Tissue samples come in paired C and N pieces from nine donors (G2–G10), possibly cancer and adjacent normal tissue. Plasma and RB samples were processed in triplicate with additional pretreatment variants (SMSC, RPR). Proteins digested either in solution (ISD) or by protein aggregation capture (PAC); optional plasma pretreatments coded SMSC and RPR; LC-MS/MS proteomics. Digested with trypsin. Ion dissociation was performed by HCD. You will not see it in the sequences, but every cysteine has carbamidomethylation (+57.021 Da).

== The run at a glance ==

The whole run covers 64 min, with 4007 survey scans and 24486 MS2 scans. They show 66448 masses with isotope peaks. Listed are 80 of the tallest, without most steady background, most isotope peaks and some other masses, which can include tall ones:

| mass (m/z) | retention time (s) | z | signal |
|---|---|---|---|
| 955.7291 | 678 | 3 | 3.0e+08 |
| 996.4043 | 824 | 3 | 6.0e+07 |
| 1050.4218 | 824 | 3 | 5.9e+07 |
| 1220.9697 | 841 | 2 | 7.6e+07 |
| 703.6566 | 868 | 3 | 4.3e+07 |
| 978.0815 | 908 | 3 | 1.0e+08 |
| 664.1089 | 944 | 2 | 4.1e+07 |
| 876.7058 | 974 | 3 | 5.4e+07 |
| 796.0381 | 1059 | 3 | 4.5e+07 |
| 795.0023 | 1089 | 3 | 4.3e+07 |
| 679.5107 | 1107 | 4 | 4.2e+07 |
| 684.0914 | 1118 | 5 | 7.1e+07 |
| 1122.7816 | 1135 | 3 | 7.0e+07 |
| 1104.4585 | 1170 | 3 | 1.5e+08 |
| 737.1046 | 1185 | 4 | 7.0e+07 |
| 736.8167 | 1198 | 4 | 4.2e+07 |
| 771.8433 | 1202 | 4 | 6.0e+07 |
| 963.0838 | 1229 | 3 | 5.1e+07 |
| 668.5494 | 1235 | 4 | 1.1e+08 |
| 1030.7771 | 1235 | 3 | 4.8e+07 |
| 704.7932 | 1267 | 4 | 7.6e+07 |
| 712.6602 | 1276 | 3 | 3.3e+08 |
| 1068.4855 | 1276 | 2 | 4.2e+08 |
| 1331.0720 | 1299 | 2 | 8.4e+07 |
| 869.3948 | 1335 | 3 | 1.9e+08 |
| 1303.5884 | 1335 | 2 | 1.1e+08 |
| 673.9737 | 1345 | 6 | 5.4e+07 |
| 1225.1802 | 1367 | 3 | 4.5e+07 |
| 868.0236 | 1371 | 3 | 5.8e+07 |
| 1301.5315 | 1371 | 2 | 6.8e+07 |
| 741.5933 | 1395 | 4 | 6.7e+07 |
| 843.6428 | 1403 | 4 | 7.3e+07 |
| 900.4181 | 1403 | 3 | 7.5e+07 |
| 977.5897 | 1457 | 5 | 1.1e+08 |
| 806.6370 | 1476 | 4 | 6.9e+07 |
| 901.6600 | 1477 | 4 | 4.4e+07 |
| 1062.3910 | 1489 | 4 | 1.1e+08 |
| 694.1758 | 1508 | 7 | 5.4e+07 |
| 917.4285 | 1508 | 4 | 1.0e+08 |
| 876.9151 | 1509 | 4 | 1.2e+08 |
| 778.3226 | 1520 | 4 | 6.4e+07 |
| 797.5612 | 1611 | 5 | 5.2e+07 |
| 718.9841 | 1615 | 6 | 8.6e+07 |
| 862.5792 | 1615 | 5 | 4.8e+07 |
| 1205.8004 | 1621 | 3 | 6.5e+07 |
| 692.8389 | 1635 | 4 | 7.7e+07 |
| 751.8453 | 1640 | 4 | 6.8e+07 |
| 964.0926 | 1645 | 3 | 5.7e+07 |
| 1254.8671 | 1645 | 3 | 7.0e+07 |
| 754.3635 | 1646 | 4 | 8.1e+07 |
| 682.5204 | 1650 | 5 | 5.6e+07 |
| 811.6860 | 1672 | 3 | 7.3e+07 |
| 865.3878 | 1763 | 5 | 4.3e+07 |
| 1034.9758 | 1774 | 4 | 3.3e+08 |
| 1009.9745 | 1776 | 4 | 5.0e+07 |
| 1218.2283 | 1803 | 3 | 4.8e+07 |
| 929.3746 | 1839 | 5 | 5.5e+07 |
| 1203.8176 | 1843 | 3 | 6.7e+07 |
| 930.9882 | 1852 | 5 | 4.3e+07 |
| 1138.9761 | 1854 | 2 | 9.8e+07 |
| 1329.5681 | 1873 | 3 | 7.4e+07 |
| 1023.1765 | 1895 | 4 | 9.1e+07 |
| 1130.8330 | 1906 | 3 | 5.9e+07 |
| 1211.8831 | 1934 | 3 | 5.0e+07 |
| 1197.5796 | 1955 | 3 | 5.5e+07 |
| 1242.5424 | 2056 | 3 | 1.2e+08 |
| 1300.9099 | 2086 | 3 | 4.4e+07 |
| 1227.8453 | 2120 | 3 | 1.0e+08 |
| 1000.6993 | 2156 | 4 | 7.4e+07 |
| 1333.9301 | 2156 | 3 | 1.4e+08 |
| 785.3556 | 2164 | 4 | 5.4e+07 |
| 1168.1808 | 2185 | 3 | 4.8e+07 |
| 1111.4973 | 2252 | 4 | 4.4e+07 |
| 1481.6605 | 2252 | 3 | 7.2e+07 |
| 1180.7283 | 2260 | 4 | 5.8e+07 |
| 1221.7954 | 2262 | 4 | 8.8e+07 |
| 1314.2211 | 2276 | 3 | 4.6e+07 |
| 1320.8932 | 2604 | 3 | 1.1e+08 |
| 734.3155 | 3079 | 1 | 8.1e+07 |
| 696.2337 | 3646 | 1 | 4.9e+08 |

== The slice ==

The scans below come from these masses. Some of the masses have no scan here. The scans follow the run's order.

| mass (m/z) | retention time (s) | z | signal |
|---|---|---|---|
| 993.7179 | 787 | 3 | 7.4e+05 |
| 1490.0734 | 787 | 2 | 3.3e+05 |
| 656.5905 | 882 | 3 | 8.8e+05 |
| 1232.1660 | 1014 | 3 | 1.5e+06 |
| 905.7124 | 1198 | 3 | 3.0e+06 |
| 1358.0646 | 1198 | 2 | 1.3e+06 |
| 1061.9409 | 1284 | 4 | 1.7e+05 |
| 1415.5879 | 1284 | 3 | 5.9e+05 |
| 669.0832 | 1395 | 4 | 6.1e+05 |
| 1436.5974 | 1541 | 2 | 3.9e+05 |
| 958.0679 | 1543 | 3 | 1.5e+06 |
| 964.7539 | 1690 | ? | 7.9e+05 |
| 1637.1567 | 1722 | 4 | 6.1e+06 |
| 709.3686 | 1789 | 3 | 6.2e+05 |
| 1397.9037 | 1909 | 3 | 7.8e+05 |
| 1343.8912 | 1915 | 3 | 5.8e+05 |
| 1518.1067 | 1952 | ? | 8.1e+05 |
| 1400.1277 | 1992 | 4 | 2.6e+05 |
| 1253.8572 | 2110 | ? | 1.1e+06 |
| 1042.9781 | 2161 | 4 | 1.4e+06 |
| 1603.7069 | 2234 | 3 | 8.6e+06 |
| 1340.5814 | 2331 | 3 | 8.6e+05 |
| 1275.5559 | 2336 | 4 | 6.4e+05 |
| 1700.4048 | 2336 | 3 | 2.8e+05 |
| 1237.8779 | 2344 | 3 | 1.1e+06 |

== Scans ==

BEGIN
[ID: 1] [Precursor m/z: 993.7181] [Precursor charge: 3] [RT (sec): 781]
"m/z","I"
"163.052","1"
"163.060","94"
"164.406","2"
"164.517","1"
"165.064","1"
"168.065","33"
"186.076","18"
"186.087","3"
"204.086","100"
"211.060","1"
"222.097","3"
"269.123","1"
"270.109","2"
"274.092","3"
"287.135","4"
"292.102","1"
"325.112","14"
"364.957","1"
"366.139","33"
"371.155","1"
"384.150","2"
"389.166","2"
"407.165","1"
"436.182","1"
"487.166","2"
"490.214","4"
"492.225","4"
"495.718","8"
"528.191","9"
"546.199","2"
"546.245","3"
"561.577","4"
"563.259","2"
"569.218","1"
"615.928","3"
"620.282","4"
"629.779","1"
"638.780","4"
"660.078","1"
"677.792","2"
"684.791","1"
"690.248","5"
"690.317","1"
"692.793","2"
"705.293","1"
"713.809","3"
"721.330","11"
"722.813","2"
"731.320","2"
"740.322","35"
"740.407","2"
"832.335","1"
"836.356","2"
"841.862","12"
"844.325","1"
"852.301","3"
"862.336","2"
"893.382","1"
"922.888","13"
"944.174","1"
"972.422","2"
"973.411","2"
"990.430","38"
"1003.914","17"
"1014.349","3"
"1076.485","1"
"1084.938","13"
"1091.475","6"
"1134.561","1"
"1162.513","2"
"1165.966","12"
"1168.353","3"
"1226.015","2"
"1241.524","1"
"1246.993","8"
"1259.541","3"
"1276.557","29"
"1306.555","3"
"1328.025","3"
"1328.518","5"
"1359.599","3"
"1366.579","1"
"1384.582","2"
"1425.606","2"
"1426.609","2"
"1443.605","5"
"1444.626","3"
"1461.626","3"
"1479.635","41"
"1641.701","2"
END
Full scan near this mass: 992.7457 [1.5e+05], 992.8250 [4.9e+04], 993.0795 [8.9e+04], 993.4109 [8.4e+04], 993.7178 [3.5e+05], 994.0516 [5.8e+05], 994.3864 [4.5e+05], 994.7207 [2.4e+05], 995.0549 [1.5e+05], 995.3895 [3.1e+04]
Peak assignments: 492.225 (y4); 563.259 (y5 +A); 620.282 (y6 +G); 721.330 (y7 +T); 836.356 (y8 +D); 893.382 (y9 +G); 990.430 (y10 +P); 495.718 (y10++); 1091.475 (y11 +T); 546.245 (y11++); 1162.513 (y12 +A); 186.087 (b2 +NA); 287.135 (b3 +T); 972.422 (y10-H2O); 973.411 (y10-NH3); 269.123 (b3-H2O); 270.109 (b3-NH3); 168.065 (ox HexNAc-2H2O); 186.076 (ox HexNAc-H2O); 204.086 (ox HexNAc); 366.139 (ox HexHexNAc); 528.191 (ox Hex2HexNAc); 561.577 (Y2+++); 638.780 (Y0++); 740.322 (Y1++); 841.862 (Y2++); 922.888 (Y3++); 1003.914 (Y4++); 1084.938 (Y5++); 1276.557 (Y0); 1479.635 (Y1); 371.155 (int(TPGD))
Call: NATPGDTGAGCQK plus an N-glycan near 1703 Da; its composition is open
Est. probability: 0.90

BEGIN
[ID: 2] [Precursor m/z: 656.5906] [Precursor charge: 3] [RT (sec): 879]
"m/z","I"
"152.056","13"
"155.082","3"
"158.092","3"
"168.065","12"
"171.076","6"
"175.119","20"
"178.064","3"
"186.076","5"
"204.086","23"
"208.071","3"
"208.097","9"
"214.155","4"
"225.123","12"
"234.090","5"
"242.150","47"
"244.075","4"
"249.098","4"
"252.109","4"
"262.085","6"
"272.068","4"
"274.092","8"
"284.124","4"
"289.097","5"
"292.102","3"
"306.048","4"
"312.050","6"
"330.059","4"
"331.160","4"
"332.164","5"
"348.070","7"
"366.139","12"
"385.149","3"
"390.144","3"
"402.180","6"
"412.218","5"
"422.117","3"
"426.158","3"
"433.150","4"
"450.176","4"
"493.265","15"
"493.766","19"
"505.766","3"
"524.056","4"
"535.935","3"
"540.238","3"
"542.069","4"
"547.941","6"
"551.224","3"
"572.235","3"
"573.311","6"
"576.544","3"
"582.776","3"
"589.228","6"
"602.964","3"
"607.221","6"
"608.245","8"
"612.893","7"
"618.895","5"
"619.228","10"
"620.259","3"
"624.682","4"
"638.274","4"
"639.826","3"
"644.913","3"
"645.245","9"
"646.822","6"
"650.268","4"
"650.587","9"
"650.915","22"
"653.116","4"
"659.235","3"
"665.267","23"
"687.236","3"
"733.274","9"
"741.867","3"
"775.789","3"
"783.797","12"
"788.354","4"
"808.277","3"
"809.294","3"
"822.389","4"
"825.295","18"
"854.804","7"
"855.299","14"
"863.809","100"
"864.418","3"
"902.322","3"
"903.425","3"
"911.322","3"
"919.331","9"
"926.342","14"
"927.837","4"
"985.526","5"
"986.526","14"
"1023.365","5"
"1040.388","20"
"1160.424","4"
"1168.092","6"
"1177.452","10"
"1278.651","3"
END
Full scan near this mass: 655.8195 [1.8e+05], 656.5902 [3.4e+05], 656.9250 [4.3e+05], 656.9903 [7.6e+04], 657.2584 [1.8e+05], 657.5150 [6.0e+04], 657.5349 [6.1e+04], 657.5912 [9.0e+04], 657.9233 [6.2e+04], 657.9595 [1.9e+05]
Peak assignments: 175.119 (y1 +R); 450.176 (y3 +CD); 551.224 (y4 +T); 608.245 (y5 +G); 665.267 (y6 +G); 825.295 (y7 +C); 926.342 (y8 +T); 1040.388 (y9 +N); 1177.452 (y10 +H); 589.228 (y10++); 733.274 (y12++ +CQ); 783.797 (y13++ +T); 863.809 (y14++ +C); 927.837 (y15++ +Q); 618.895 (y15+++); 242.150 (b2 +LQ); 402.180 (b3 +C); 572.235 (b9++); 158.092 (y1-NH3); 433.150 (y3-NH3); 808.277 (y7-NH3); 1023.365 (y9-NH3); 1160.424 (y10-NH3); 854.804 (y14-H2O++); 855.299 (y14-NH3++); 919.331 (y15-NH3++); 225.123 (b2-NH3); 385.149 (b3-NH3); 645.245 (b5-H2O); 214.155 (a2); 650.587 (p-H2O+++); 650.915 (p-NH3+++); 234.090 (int(CT-CO)); 244.075 (int(CT-H2O)); 252.109 (int(HN)); 262.085 (int(CT)); 289.097 (int(QC)); 390.144 (int(QCT)); 422.117 (int(CTC)); 426.158 (int(CQH)); 619.228 (y15+++ isotope)
Call: LQCTCQHNTCGGTCDR
Est. probability: 0.99

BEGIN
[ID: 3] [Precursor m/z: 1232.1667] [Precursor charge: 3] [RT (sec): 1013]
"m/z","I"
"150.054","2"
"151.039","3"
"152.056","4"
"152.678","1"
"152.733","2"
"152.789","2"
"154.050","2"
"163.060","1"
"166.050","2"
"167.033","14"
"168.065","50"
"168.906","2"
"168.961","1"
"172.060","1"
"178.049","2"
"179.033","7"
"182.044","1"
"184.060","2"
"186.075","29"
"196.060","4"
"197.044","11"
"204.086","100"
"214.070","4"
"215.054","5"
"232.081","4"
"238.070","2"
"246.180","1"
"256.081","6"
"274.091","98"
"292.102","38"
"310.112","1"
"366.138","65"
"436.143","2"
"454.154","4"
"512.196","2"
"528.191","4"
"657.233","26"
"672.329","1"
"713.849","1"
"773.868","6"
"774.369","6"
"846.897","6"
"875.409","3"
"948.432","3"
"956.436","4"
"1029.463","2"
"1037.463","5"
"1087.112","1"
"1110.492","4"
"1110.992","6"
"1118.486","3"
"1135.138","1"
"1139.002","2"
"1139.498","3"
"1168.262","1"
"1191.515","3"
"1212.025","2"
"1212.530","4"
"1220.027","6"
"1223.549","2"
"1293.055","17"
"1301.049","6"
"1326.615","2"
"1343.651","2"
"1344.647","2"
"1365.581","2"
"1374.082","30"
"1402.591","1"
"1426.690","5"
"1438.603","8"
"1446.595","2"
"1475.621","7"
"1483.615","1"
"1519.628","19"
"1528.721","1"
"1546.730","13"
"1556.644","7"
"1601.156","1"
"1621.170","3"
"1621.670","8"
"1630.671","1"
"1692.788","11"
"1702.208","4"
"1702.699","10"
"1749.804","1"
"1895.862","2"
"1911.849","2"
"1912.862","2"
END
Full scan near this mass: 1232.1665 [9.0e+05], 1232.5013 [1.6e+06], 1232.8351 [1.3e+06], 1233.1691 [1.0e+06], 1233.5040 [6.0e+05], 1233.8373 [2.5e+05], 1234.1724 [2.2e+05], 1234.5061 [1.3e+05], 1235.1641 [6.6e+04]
Peak assignments: no assignments
Call: no peptide assigned

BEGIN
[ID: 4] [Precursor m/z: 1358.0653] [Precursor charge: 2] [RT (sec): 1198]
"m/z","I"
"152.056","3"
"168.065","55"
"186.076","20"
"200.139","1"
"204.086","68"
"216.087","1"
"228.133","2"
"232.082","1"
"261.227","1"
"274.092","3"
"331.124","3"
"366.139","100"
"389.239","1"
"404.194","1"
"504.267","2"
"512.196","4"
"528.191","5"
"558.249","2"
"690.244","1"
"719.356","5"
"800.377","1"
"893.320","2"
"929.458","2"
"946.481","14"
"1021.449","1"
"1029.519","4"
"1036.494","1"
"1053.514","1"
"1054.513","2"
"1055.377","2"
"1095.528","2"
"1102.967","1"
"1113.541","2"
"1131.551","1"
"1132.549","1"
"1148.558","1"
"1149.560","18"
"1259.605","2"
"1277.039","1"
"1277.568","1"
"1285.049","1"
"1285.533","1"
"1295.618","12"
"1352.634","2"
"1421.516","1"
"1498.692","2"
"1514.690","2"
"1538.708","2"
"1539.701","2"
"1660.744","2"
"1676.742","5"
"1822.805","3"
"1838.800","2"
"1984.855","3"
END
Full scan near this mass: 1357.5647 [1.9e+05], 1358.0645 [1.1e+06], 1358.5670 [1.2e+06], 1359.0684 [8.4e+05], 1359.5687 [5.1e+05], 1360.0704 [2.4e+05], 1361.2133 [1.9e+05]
Peak assignments: 389.239 (y3 +LEK); 504.267 (y4 +D); 719.356 (y6 +SQ); 228.133 (b2 +NI); 558.249 (b5 +SQD); 800.377 (b7 +LE); 200.139 (a2); 168.065 (ox HexNAc-2H2O); 186.076 (ox HexNAc-H2O); 204.086 (ox HexNAc); 366.139 (ox HexHexNAc); 512.196 (ox HexHexNAcFuc); 528.191 (ox Hex2HexNAc); 946.481 (Y0); 1149.560 (Y1); 1295.618 (Y1+Fuc); 1352.634 (Y2); 1498.692 (Y2+Fuc); 1514.690 (Y3); 1676.742 (Y4); 1838.800 (Y5); 331.124 (int(SQD))
Call: N[+1768.6395]ISQDLEK
Est. probability: 0.90

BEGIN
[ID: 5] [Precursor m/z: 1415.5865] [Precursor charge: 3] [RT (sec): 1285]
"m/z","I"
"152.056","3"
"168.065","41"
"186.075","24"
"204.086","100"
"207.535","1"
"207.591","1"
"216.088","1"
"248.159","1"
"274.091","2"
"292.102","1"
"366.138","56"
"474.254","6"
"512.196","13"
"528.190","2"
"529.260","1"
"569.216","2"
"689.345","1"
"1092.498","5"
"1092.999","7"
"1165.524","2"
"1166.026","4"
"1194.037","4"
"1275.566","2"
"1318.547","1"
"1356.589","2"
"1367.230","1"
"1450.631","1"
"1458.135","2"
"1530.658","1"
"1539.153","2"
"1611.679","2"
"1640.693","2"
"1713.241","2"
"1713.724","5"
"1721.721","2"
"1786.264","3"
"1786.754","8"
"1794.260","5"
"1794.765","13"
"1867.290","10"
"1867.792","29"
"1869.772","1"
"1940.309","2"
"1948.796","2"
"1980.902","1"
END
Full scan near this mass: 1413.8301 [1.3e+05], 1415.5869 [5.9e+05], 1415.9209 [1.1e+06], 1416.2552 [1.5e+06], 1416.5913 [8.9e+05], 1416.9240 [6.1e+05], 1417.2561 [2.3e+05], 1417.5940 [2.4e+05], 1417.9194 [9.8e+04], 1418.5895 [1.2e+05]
Peak assignments: 248.159 (y2 +TK); 474.254 (y4 +PE); 689.345 (y6 +SQ); 529.260 (b5); 1275.566 (b12-NH3); 168.065 (ox HexNAc-2H2O); 186.075 (ox HexNAc-H2O); 204.086 (ox HexNAc); 274.091 (ox NeuAc-H2O); 292.102 (ox NeuAc); 366.138 (ox HexHexNAc); 512.196 (ox HexHexNAcFuc); 528.190 (ox Hex2HexNAc); 1092.498 (Y1++); 1165.524 (Y1+Fuc++); 1194.037 (Y2++); 1980.902 (Y0); 1092.999 (Y1++ isotope); 1166.026 (Y1+Fuc++ isotope)
Call: GKDLDTDFTNN[+2262.8143]ASQPETK isolated at M+1
Est. probability: 0.90

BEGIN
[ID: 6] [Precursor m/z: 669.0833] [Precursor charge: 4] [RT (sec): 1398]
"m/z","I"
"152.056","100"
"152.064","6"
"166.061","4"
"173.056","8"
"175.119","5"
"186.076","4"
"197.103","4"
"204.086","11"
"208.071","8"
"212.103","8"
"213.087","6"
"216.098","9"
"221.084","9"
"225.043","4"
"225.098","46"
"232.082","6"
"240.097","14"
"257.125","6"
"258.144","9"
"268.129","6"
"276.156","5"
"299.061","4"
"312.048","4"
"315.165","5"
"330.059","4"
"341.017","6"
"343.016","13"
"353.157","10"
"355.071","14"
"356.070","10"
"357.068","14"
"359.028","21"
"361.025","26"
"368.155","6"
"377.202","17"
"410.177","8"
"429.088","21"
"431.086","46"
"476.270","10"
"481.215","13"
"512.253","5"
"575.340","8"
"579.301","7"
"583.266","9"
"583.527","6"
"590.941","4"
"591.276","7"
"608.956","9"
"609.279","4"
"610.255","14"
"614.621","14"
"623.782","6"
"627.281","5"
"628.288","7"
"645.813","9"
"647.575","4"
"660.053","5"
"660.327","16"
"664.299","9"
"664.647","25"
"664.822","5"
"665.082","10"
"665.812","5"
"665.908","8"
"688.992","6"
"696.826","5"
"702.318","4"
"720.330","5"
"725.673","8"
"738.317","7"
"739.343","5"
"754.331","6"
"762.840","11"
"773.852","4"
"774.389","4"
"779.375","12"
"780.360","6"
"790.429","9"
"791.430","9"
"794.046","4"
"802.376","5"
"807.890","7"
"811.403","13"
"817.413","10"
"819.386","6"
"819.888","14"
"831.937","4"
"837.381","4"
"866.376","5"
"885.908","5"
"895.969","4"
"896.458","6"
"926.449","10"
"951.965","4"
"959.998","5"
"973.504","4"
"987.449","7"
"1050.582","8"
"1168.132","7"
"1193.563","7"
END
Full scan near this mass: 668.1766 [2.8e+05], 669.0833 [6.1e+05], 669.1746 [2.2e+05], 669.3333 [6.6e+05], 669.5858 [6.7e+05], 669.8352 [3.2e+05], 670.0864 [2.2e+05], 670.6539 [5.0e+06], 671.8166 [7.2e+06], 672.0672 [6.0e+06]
Peak assignments: 276.156 (y2 +EK); 377.202 (y3 +T); 476.270 (y4 +V); 575.340 (y5 +V); 790.429 (y7 +SQ); 1050.582 (y9 +FI); 774.389 (y20+++); 225.098 (b2 +SH); 353.157 (b3 +Q); 410.177 (b4 +G); 481.215 (b5 +A); 610.255 (b6 +E); 738.317 (b7 +Q); 866.376 (b8 +Q); 762.840 (b13++); 885.908 (b15++ +VF); 590.941 (b15+++); 258.144 (y2-H2O); 831.937 (y14-NH3++); 895.969 (y15-NH3++); 959.998 (y16-NH3++); 754.331 (b13-NH3++); 197.103 (a2); 664.822 (p-NH3++++); 257.125 (int(QGA)); 315.165 (int(SQV)); 591.276 (b15+++ isotope); 791.430 (y7 isotope)
Call: SHQGAEQQQQQHHVFISQVVTEK
Est. probability: 0.99

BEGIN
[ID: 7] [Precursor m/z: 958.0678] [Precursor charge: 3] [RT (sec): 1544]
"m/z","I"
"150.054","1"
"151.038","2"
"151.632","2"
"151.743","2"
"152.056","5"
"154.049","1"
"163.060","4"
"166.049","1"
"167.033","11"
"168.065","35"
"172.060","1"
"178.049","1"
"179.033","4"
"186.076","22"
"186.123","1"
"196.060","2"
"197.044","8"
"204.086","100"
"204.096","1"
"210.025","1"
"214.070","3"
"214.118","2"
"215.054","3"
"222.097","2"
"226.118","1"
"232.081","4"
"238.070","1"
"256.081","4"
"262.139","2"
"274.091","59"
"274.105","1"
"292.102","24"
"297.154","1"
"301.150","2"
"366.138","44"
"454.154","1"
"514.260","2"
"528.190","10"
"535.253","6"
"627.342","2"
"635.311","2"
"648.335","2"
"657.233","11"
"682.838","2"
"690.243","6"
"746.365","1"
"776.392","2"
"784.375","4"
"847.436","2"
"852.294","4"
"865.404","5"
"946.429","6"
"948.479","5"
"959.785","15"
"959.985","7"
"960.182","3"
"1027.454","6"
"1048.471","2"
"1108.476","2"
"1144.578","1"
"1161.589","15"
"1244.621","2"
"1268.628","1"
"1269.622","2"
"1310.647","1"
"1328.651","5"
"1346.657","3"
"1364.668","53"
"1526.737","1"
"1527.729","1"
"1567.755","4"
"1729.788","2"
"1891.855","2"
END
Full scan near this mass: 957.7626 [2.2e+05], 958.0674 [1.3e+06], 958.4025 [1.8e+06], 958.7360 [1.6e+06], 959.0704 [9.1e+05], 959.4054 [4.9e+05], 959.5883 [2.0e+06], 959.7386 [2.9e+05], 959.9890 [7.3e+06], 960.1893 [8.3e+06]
Peak assignments: 262.139 (y2 +DK); 535.253 (y4 +CI); 648.335 (y5 +I); 776.392 (y6 +Q); 847.436 (y7 +A); 948.479 (y8 +T); 214.118 (b2 +NV); 514.260 (b5 +TAQ); 627.342 (b6 +I); 297.154 (b3-H2O); 186.123 (a2); 168.065 (ox HexNAc-2H2O); 186.076 (ox HexNAc-H2O); 204.086 (ox HexNAc); 274.091 (ox NeuAc-H2O); 292.102 (ox NeuAc); 366.138 (ox HexHexNAc); 528.190 (ox Hex2HexNAc); 657.233 (ox HexHexNAcNeuAc); 682.838 (Y1++); 784.375 (Y2++); 865.404 (Y3++); 946.429 (Y4++); 1027.454 (Y5++); 1161.589 (Y0); 1364.668 (Y1); 1567.755 (Y2); 1729.788 (Y3); 1891.855 (Y4); 301.150 (int(TAQ))
Call: N[+1710.5977]VTAQICIDK
Est. probability: 0.90

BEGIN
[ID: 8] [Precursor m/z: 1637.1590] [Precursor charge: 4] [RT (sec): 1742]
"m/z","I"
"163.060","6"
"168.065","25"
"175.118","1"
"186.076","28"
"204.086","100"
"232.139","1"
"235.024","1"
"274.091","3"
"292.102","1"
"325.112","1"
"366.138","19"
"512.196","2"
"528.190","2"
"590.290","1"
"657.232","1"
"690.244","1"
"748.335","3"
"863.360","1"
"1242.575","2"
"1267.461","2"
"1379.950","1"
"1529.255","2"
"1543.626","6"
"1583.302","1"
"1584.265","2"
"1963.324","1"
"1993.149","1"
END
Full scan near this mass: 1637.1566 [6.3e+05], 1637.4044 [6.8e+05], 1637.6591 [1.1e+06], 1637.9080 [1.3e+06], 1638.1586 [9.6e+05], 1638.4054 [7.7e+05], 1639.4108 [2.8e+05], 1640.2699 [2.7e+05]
Peak assignments: no assignments
Call: unassigned

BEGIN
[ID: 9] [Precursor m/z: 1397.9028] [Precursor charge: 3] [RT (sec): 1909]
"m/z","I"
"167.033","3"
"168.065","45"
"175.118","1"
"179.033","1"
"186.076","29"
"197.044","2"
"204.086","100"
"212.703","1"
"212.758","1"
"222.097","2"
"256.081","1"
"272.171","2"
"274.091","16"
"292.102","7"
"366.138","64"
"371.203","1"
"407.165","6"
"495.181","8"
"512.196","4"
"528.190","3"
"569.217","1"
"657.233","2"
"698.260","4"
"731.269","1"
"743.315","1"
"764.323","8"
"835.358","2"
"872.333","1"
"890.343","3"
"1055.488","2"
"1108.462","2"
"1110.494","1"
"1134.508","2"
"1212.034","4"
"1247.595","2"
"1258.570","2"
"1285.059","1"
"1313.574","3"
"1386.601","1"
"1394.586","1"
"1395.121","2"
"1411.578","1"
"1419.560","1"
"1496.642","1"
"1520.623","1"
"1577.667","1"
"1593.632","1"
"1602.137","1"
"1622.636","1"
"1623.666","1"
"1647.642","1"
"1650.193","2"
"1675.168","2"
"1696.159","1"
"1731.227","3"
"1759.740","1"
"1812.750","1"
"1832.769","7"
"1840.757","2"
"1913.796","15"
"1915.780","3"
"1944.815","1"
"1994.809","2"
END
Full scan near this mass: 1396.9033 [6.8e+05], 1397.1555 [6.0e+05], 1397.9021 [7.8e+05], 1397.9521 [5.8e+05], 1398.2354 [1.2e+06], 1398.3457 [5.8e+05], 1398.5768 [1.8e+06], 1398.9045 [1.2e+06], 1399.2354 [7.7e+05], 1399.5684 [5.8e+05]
Peak assignments: 764.323 (y7); 835.358 (y8 +A); 1134.508 (y11 +GEL); 1247.595 (y12 +L); 292.102 (b3-H2O); 1840.757 (b18-NH3); 168.065 (ox HexNAc-2H2O); 186.076 (ox HexNAc-H2O); 204.086 (ox HexNAc); 366.138 (ox HexHexNAc); 512.196 (ox HexHexNAcFuc); 528.190 (ox Hex2HexNAc); 1110.494 (Y0++); 1212.034 (Y1++); 1285.059 (Y1+Fuc++); 1313.574 (Y2++); 1386.601 (Y2+Fuc++); 1394.586 (Y3++)
Call: GDHNDSYALLGELAPCGSTDK with an N-glycan of about 1972 Da, composition not settled
Est. probability: 0.90

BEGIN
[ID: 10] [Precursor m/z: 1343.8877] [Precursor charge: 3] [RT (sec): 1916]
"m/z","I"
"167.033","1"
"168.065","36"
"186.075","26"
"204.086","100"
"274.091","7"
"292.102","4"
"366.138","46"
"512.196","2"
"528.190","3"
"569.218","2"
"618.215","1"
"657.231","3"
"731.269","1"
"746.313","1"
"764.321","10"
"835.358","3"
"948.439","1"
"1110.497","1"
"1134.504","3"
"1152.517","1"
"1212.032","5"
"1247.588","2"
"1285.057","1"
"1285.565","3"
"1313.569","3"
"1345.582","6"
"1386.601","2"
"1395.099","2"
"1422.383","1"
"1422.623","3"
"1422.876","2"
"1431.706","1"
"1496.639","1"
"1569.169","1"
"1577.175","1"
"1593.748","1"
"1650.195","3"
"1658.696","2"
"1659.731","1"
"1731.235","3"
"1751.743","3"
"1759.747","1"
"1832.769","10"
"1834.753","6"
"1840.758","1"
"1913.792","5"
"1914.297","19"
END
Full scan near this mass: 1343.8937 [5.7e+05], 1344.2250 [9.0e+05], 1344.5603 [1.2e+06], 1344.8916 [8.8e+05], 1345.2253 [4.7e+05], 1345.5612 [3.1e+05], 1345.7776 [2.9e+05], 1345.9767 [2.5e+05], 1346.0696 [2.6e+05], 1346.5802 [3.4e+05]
Peak assignments: 764.321 (y7); 835.358 (y8 +A); 948.439 (y9 +L); 1134.504 (y11 +GE); 1247.588 (y12 +L); 1431.706 (y14 +AL); 746.313 (y7-H2O); 292.102 (b3-H2O); 1840.758 (b18-NH3); 168.065 (ox HexNAc-2H2O); 186.075 (ox HexNAc-H2O); 204.086 (ox HexNAc); 366.138 (ox HexHexNAc); 512.196 (ox HexHexNAcFuc); 528.190 (ox Hex2HexNAc); 1110.497 (Y0++); 1212.032 (Y1++); 1285.057 (Y1+Fuc++); 1313.569 (Y2++); 1386.601 (Y2+Fuc++); 618.215 (int(PCGSTD)); 1285.565 (Y1+Fuc++ isotope)
Call: GDHNDSYALLGELAPCGSTDK carrying about 1810 Da of N-glycan of unsettled composition
Est. probability: 0.90

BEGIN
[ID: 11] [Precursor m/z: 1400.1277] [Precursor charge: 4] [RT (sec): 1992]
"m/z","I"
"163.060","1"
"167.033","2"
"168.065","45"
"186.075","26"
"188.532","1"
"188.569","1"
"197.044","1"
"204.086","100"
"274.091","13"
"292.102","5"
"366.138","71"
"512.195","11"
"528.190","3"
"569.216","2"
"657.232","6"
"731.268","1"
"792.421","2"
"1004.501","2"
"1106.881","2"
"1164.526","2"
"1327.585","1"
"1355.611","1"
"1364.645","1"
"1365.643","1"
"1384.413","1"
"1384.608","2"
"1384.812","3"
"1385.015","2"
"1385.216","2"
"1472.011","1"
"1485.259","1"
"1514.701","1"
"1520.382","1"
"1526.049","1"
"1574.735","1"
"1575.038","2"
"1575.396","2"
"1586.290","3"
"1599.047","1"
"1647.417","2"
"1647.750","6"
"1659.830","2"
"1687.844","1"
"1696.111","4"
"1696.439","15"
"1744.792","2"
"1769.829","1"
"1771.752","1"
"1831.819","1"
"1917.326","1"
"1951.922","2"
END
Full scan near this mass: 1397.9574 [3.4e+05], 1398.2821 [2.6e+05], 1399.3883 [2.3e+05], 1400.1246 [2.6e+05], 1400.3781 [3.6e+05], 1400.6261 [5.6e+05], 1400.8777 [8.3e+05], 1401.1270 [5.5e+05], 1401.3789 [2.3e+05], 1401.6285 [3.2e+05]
Peak assignments: no assignments
Call: unassigned

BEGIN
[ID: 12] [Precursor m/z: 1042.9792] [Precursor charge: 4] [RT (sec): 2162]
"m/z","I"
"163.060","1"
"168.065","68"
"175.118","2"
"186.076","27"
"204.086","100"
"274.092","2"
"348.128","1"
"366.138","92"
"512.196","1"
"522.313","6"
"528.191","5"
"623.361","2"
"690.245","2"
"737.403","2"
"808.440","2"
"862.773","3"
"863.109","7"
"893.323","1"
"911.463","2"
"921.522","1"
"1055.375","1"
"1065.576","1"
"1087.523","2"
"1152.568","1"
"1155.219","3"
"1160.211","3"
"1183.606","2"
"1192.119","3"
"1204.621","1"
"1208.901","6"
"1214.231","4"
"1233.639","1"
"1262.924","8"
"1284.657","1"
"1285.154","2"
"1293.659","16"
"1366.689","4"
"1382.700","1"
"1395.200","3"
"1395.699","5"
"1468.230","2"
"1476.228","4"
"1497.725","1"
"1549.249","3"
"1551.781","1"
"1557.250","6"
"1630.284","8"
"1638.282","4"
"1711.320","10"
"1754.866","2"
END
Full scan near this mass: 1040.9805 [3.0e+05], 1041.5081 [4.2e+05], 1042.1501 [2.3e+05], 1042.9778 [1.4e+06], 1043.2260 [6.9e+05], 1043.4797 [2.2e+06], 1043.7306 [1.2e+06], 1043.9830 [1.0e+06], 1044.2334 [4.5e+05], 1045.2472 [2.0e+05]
Peak assignments: 175.118 (y1 +R); 522.313 (y4 +PHL); 623.361 (y5 +T); 737.403 (y6 +N); 808.440 (y7 +A); 921.522 (y8 +L); 1065.576 (y10 +GS); 1551.781 (y15); 1204.621 (b12); 168.065 (ox HexNAc-2H2O); 186.076 (ox HexNAc-H2O); 204.086 (ox HexNAc); 366.138 (ox HexHexNAc); 528.191 (ox Hex2HexNAc); 862.773 (Y1+++); 1192.119 (Y0++); 1293.659 (Y1++); 1395.200 (Y2++); 1476.228 (Y3++); 1557.250 (Y4++); 1638.282 (Y5++); 863.109 (Y1+++ isotope); 1395.699 (Y2++ isotope)
Call: LGLSFNSISAVDNGSLANTPHLR with an N-glycan of about 1785 Da, composition not settled, taking the precursor as the M+1 isotope peak
Est. probability: 0.90

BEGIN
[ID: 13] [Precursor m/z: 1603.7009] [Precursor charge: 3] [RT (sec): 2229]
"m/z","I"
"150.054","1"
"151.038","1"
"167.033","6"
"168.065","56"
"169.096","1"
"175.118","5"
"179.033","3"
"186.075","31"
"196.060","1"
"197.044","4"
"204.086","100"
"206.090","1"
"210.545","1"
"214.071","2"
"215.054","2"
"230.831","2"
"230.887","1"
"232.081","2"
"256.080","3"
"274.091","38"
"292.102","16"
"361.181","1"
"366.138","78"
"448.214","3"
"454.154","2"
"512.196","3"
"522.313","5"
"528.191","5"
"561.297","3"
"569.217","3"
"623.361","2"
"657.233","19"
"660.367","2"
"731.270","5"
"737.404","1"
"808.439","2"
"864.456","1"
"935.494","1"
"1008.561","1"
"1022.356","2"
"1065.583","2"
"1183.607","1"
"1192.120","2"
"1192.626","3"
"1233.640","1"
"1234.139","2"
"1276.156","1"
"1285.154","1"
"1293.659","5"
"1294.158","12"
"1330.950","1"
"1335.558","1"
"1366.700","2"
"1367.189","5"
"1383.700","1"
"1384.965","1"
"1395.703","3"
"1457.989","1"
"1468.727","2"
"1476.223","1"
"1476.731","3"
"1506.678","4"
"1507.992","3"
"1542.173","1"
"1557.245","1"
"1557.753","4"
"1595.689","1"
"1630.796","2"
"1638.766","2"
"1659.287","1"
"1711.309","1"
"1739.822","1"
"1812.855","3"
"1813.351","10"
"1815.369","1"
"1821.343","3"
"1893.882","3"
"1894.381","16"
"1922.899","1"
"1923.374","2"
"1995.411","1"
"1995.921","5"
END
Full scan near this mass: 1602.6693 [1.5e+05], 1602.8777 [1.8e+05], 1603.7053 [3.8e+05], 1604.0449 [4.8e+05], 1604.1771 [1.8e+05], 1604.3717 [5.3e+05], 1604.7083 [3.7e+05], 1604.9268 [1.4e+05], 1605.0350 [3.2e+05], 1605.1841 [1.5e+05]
Peak assignments: 175.118 (y1 +R); 522.313 (y4 +PHL); 623.361 (y5 +T); 737.404 (y6 +N); 808.439 (y7 +A); 1008.561 (y9 +SL); 1065.583 (y10 +G); 168.065 (ox HexNAc-2H2O); 186.075 (ox HexNAc-H2O); 204.086 (ox HexNAc); 274.091 (ox NeuAc-H2O); 292.102 (ox NeuAc); 366.138 (ox HexHexNAc); 512.196 (ox HexHexNAcFuc); 528.191 (ox Hex2HexNAc); 657.233 (ox HexHexNAcNeuAc); 1192.120 (Y0++); 1293.659 (Y1++); 1476.223 (Y3++); 1557.245 (Y4++); 1192.626 (Y0++ isotope); 1294.158 (Y1++ isotope); 1476.731 (Y3++ isotope); 1557.753 (Y4++ isotope)
Call: LGLSFNSISAVDN[+2424.8671]GSLANTPHLR isolated at M+1
Est. probability: 0.90

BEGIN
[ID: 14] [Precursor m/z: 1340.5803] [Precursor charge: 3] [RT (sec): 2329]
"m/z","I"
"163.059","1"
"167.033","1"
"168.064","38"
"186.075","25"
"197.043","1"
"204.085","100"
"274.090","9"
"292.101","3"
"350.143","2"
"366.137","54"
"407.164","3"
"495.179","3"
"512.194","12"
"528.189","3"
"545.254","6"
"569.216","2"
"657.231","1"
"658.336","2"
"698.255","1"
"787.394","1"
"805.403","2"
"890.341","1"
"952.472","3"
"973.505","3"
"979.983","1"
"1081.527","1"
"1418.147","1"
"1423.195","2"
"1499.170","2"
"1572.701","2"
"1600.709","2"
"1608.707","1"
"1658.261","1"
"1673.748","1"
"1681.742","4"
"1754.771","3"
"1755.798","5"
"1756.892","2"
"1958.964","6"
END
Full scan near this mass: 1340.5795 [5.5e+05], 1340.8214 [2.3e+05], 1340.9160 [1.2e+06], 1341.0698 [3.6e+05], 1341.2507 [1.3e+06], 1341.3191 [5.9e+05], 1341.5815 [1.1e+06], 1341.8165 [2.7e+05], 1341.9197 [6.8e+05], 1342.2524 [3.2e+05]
Peak assignments: no assignments
Call: not identified

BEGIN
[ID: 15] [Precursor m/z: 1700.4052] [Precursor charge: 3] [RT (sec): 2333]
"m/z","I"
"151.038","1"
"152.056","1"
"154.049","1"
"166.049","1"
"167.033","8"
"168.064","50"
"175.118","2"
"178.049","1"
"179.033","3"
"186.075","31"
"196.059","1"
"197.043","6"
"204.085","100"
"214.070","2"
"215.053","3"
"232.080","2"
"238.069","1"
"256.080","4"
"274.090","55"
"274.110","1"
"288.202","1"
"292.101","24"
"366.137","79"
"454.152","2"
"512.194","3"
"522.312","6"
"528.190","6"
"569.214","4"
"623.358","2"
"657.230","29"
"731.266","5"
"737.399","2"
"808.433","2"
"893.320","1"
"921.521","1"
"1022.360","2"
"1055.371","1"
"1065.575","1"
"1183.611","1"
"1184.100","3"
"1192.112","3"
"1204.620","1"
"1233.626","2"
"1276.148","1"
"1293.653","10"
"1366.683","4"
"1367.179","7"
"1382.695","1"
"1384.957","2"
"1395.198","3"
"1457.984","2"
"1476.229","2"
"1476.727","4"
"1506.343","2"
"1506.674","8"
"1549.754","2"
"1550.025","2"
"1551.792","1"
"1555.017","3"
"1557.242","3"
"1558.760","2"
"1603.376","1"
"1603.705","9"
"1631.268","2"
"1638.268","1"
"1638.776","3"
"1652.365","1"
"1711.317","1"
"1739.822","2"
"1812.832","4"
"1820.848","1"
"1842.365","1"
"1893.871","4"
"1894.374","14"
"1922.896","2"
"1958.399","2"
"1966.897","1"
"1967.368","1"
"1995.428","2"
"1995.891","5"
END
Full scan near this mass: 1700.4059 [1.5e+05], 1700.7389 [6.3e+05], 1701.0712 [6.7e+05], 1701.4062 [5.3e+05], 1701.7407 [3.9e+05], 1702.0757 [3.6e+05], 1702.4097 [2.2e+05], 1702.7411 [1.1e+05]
Peak assignments: 175.118 (y1 +R); 288.202 (y2 +L); 522.312 (y4 +PH); 623.358 (y5 +T); 737.399 (y6 +N); 808.433 (y7 +A); 921.521 (y8 +L); 1065.575 (y10 +GS); 1551.792 (y15); 1204.620 (b12); 1558.760 (b16-NH3); 168.064 (ox HexNAc-2H2O); 186.075 (ox HexNAc-H2O); 204.085 (ox HexNAc); 274.090 (ox NeuAc-H2O); 292.101 (ox NeuAc); 366.137 (ox HexHexNAc); 512.194 (ox HexHexNAcFuc); 528.190 (ox Hex2HexNAc); 657.230 (ox HexHexNAcNeuAc); 1192.112 (Y0++); 1293.653 (Y1++); 1366.683 (Y1+Fuc++); 1395.198 (Y2++); 1476.229 (Y3++); 1557.242 (Y4++); 1638.268 (Y5++); 1367.179 (Y1+Fuc++ isotope); 1476.727 (Y3++ isotope); 1638.776 (Y5++ isotope)
Call: LGLSFNSISAVDN[+2715.9626]GSLANTPHLR
Est. probability: 0.90

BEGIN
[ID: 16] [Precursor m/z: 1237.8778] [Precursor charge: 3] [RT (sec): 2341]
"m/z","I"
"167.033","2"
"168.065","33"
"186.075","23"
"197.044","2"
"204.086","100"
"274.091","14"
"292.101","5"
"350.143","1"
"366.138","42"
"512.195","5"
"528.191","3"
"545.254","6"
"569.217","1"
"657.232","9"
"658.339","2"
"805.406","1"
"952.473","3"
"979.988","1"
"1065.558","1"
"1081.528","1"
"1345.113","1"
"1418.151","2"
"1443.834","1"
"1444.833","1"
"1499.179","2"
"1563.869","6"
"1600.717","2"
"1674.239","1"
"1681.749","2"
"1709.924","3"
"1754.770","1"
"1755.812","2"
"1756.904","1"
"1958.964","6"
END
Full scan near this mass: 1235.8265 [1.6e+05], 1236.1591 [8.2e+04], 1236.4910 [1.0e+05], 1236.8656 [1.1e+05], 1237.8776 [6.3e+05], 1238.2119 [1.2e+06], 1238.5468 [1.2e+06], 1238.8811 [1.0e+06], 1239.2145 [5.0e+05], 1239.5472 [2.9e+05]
Peak assignments: no assignments
Call: not identified

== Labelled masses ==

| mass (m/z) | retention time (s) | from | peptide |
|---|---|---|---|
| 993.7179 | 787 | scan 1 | NATPGDTGAGCQK, glycosylated (about 1703 Da of glycan, composition uncertain) |
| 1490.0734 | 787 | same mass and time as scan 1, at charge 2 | NATPGDTGAGCQK plus an N-glycan near 1703 Da; its composition is open |
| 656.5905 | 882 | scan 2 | LQCTCQHNTCGGTCDR |
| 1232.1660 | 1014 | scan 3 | unlabelled |
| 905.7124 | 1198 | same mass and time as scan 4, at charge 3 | N[+1768.6395]ISQDLEK |
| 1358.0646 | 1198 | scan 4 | N[+1768.6395]ISQDLEK |
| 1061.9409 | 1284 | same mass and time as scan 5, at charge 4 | GKDLDTDFTNN[+2262.8143]ASQPETK isolated at M+1 |
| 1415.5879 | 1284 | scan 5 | GKDLDTDFTNN[+2262.8143]ASQPETK isolated at M+1 |
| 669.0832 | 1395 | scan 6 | SHQGAEQQQQQHHVFISQVVTEK |
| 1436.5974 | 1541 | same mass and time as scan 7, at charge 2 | N[+1710.5977]VTAQICIDK |
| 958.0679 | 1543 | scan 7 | N[+1710.5977]VTAQICIDK |
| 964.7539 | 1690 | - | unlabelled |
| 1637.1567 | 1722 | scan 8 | unlabelled |
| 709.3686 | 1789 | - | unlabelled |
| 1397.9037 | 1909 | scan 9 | GDHNDSYALLGELAPCGSTDK, glycosylated (about 1972 Da of glycan, composition uncertain) |
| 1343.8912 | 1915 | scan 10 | GDHNDSYALLGELAPCGSTDK plus an N-glycan near 1810 Da; its composition is open |
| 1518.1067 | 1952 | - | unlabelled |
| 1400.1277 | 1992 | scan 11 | unlabelled |
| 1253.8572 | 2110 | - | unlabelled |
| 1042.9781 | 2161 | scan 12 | LGLSFNSISAVDNGSLANTPHLR, glycosylated (about 1785 Da of glycan, composition uncertain), taking the precursor as the M+1 isotope peak |
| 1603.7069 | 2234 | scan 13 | LGLSFNSISAVDN[+2424.8671]GSLANTPHLR isolated at M+1 |
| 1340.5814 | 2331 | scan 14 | unlabelled |
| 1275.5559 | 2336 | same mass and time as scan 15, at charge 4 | LGLSFNSISAVDN[+2715.9626]GSLANTPHLR |
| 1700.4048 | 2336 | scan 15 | LGLSFNSISAVDN[+2715.9626]GSLANTPHLR |
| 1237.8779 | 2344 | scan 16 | unlabelled |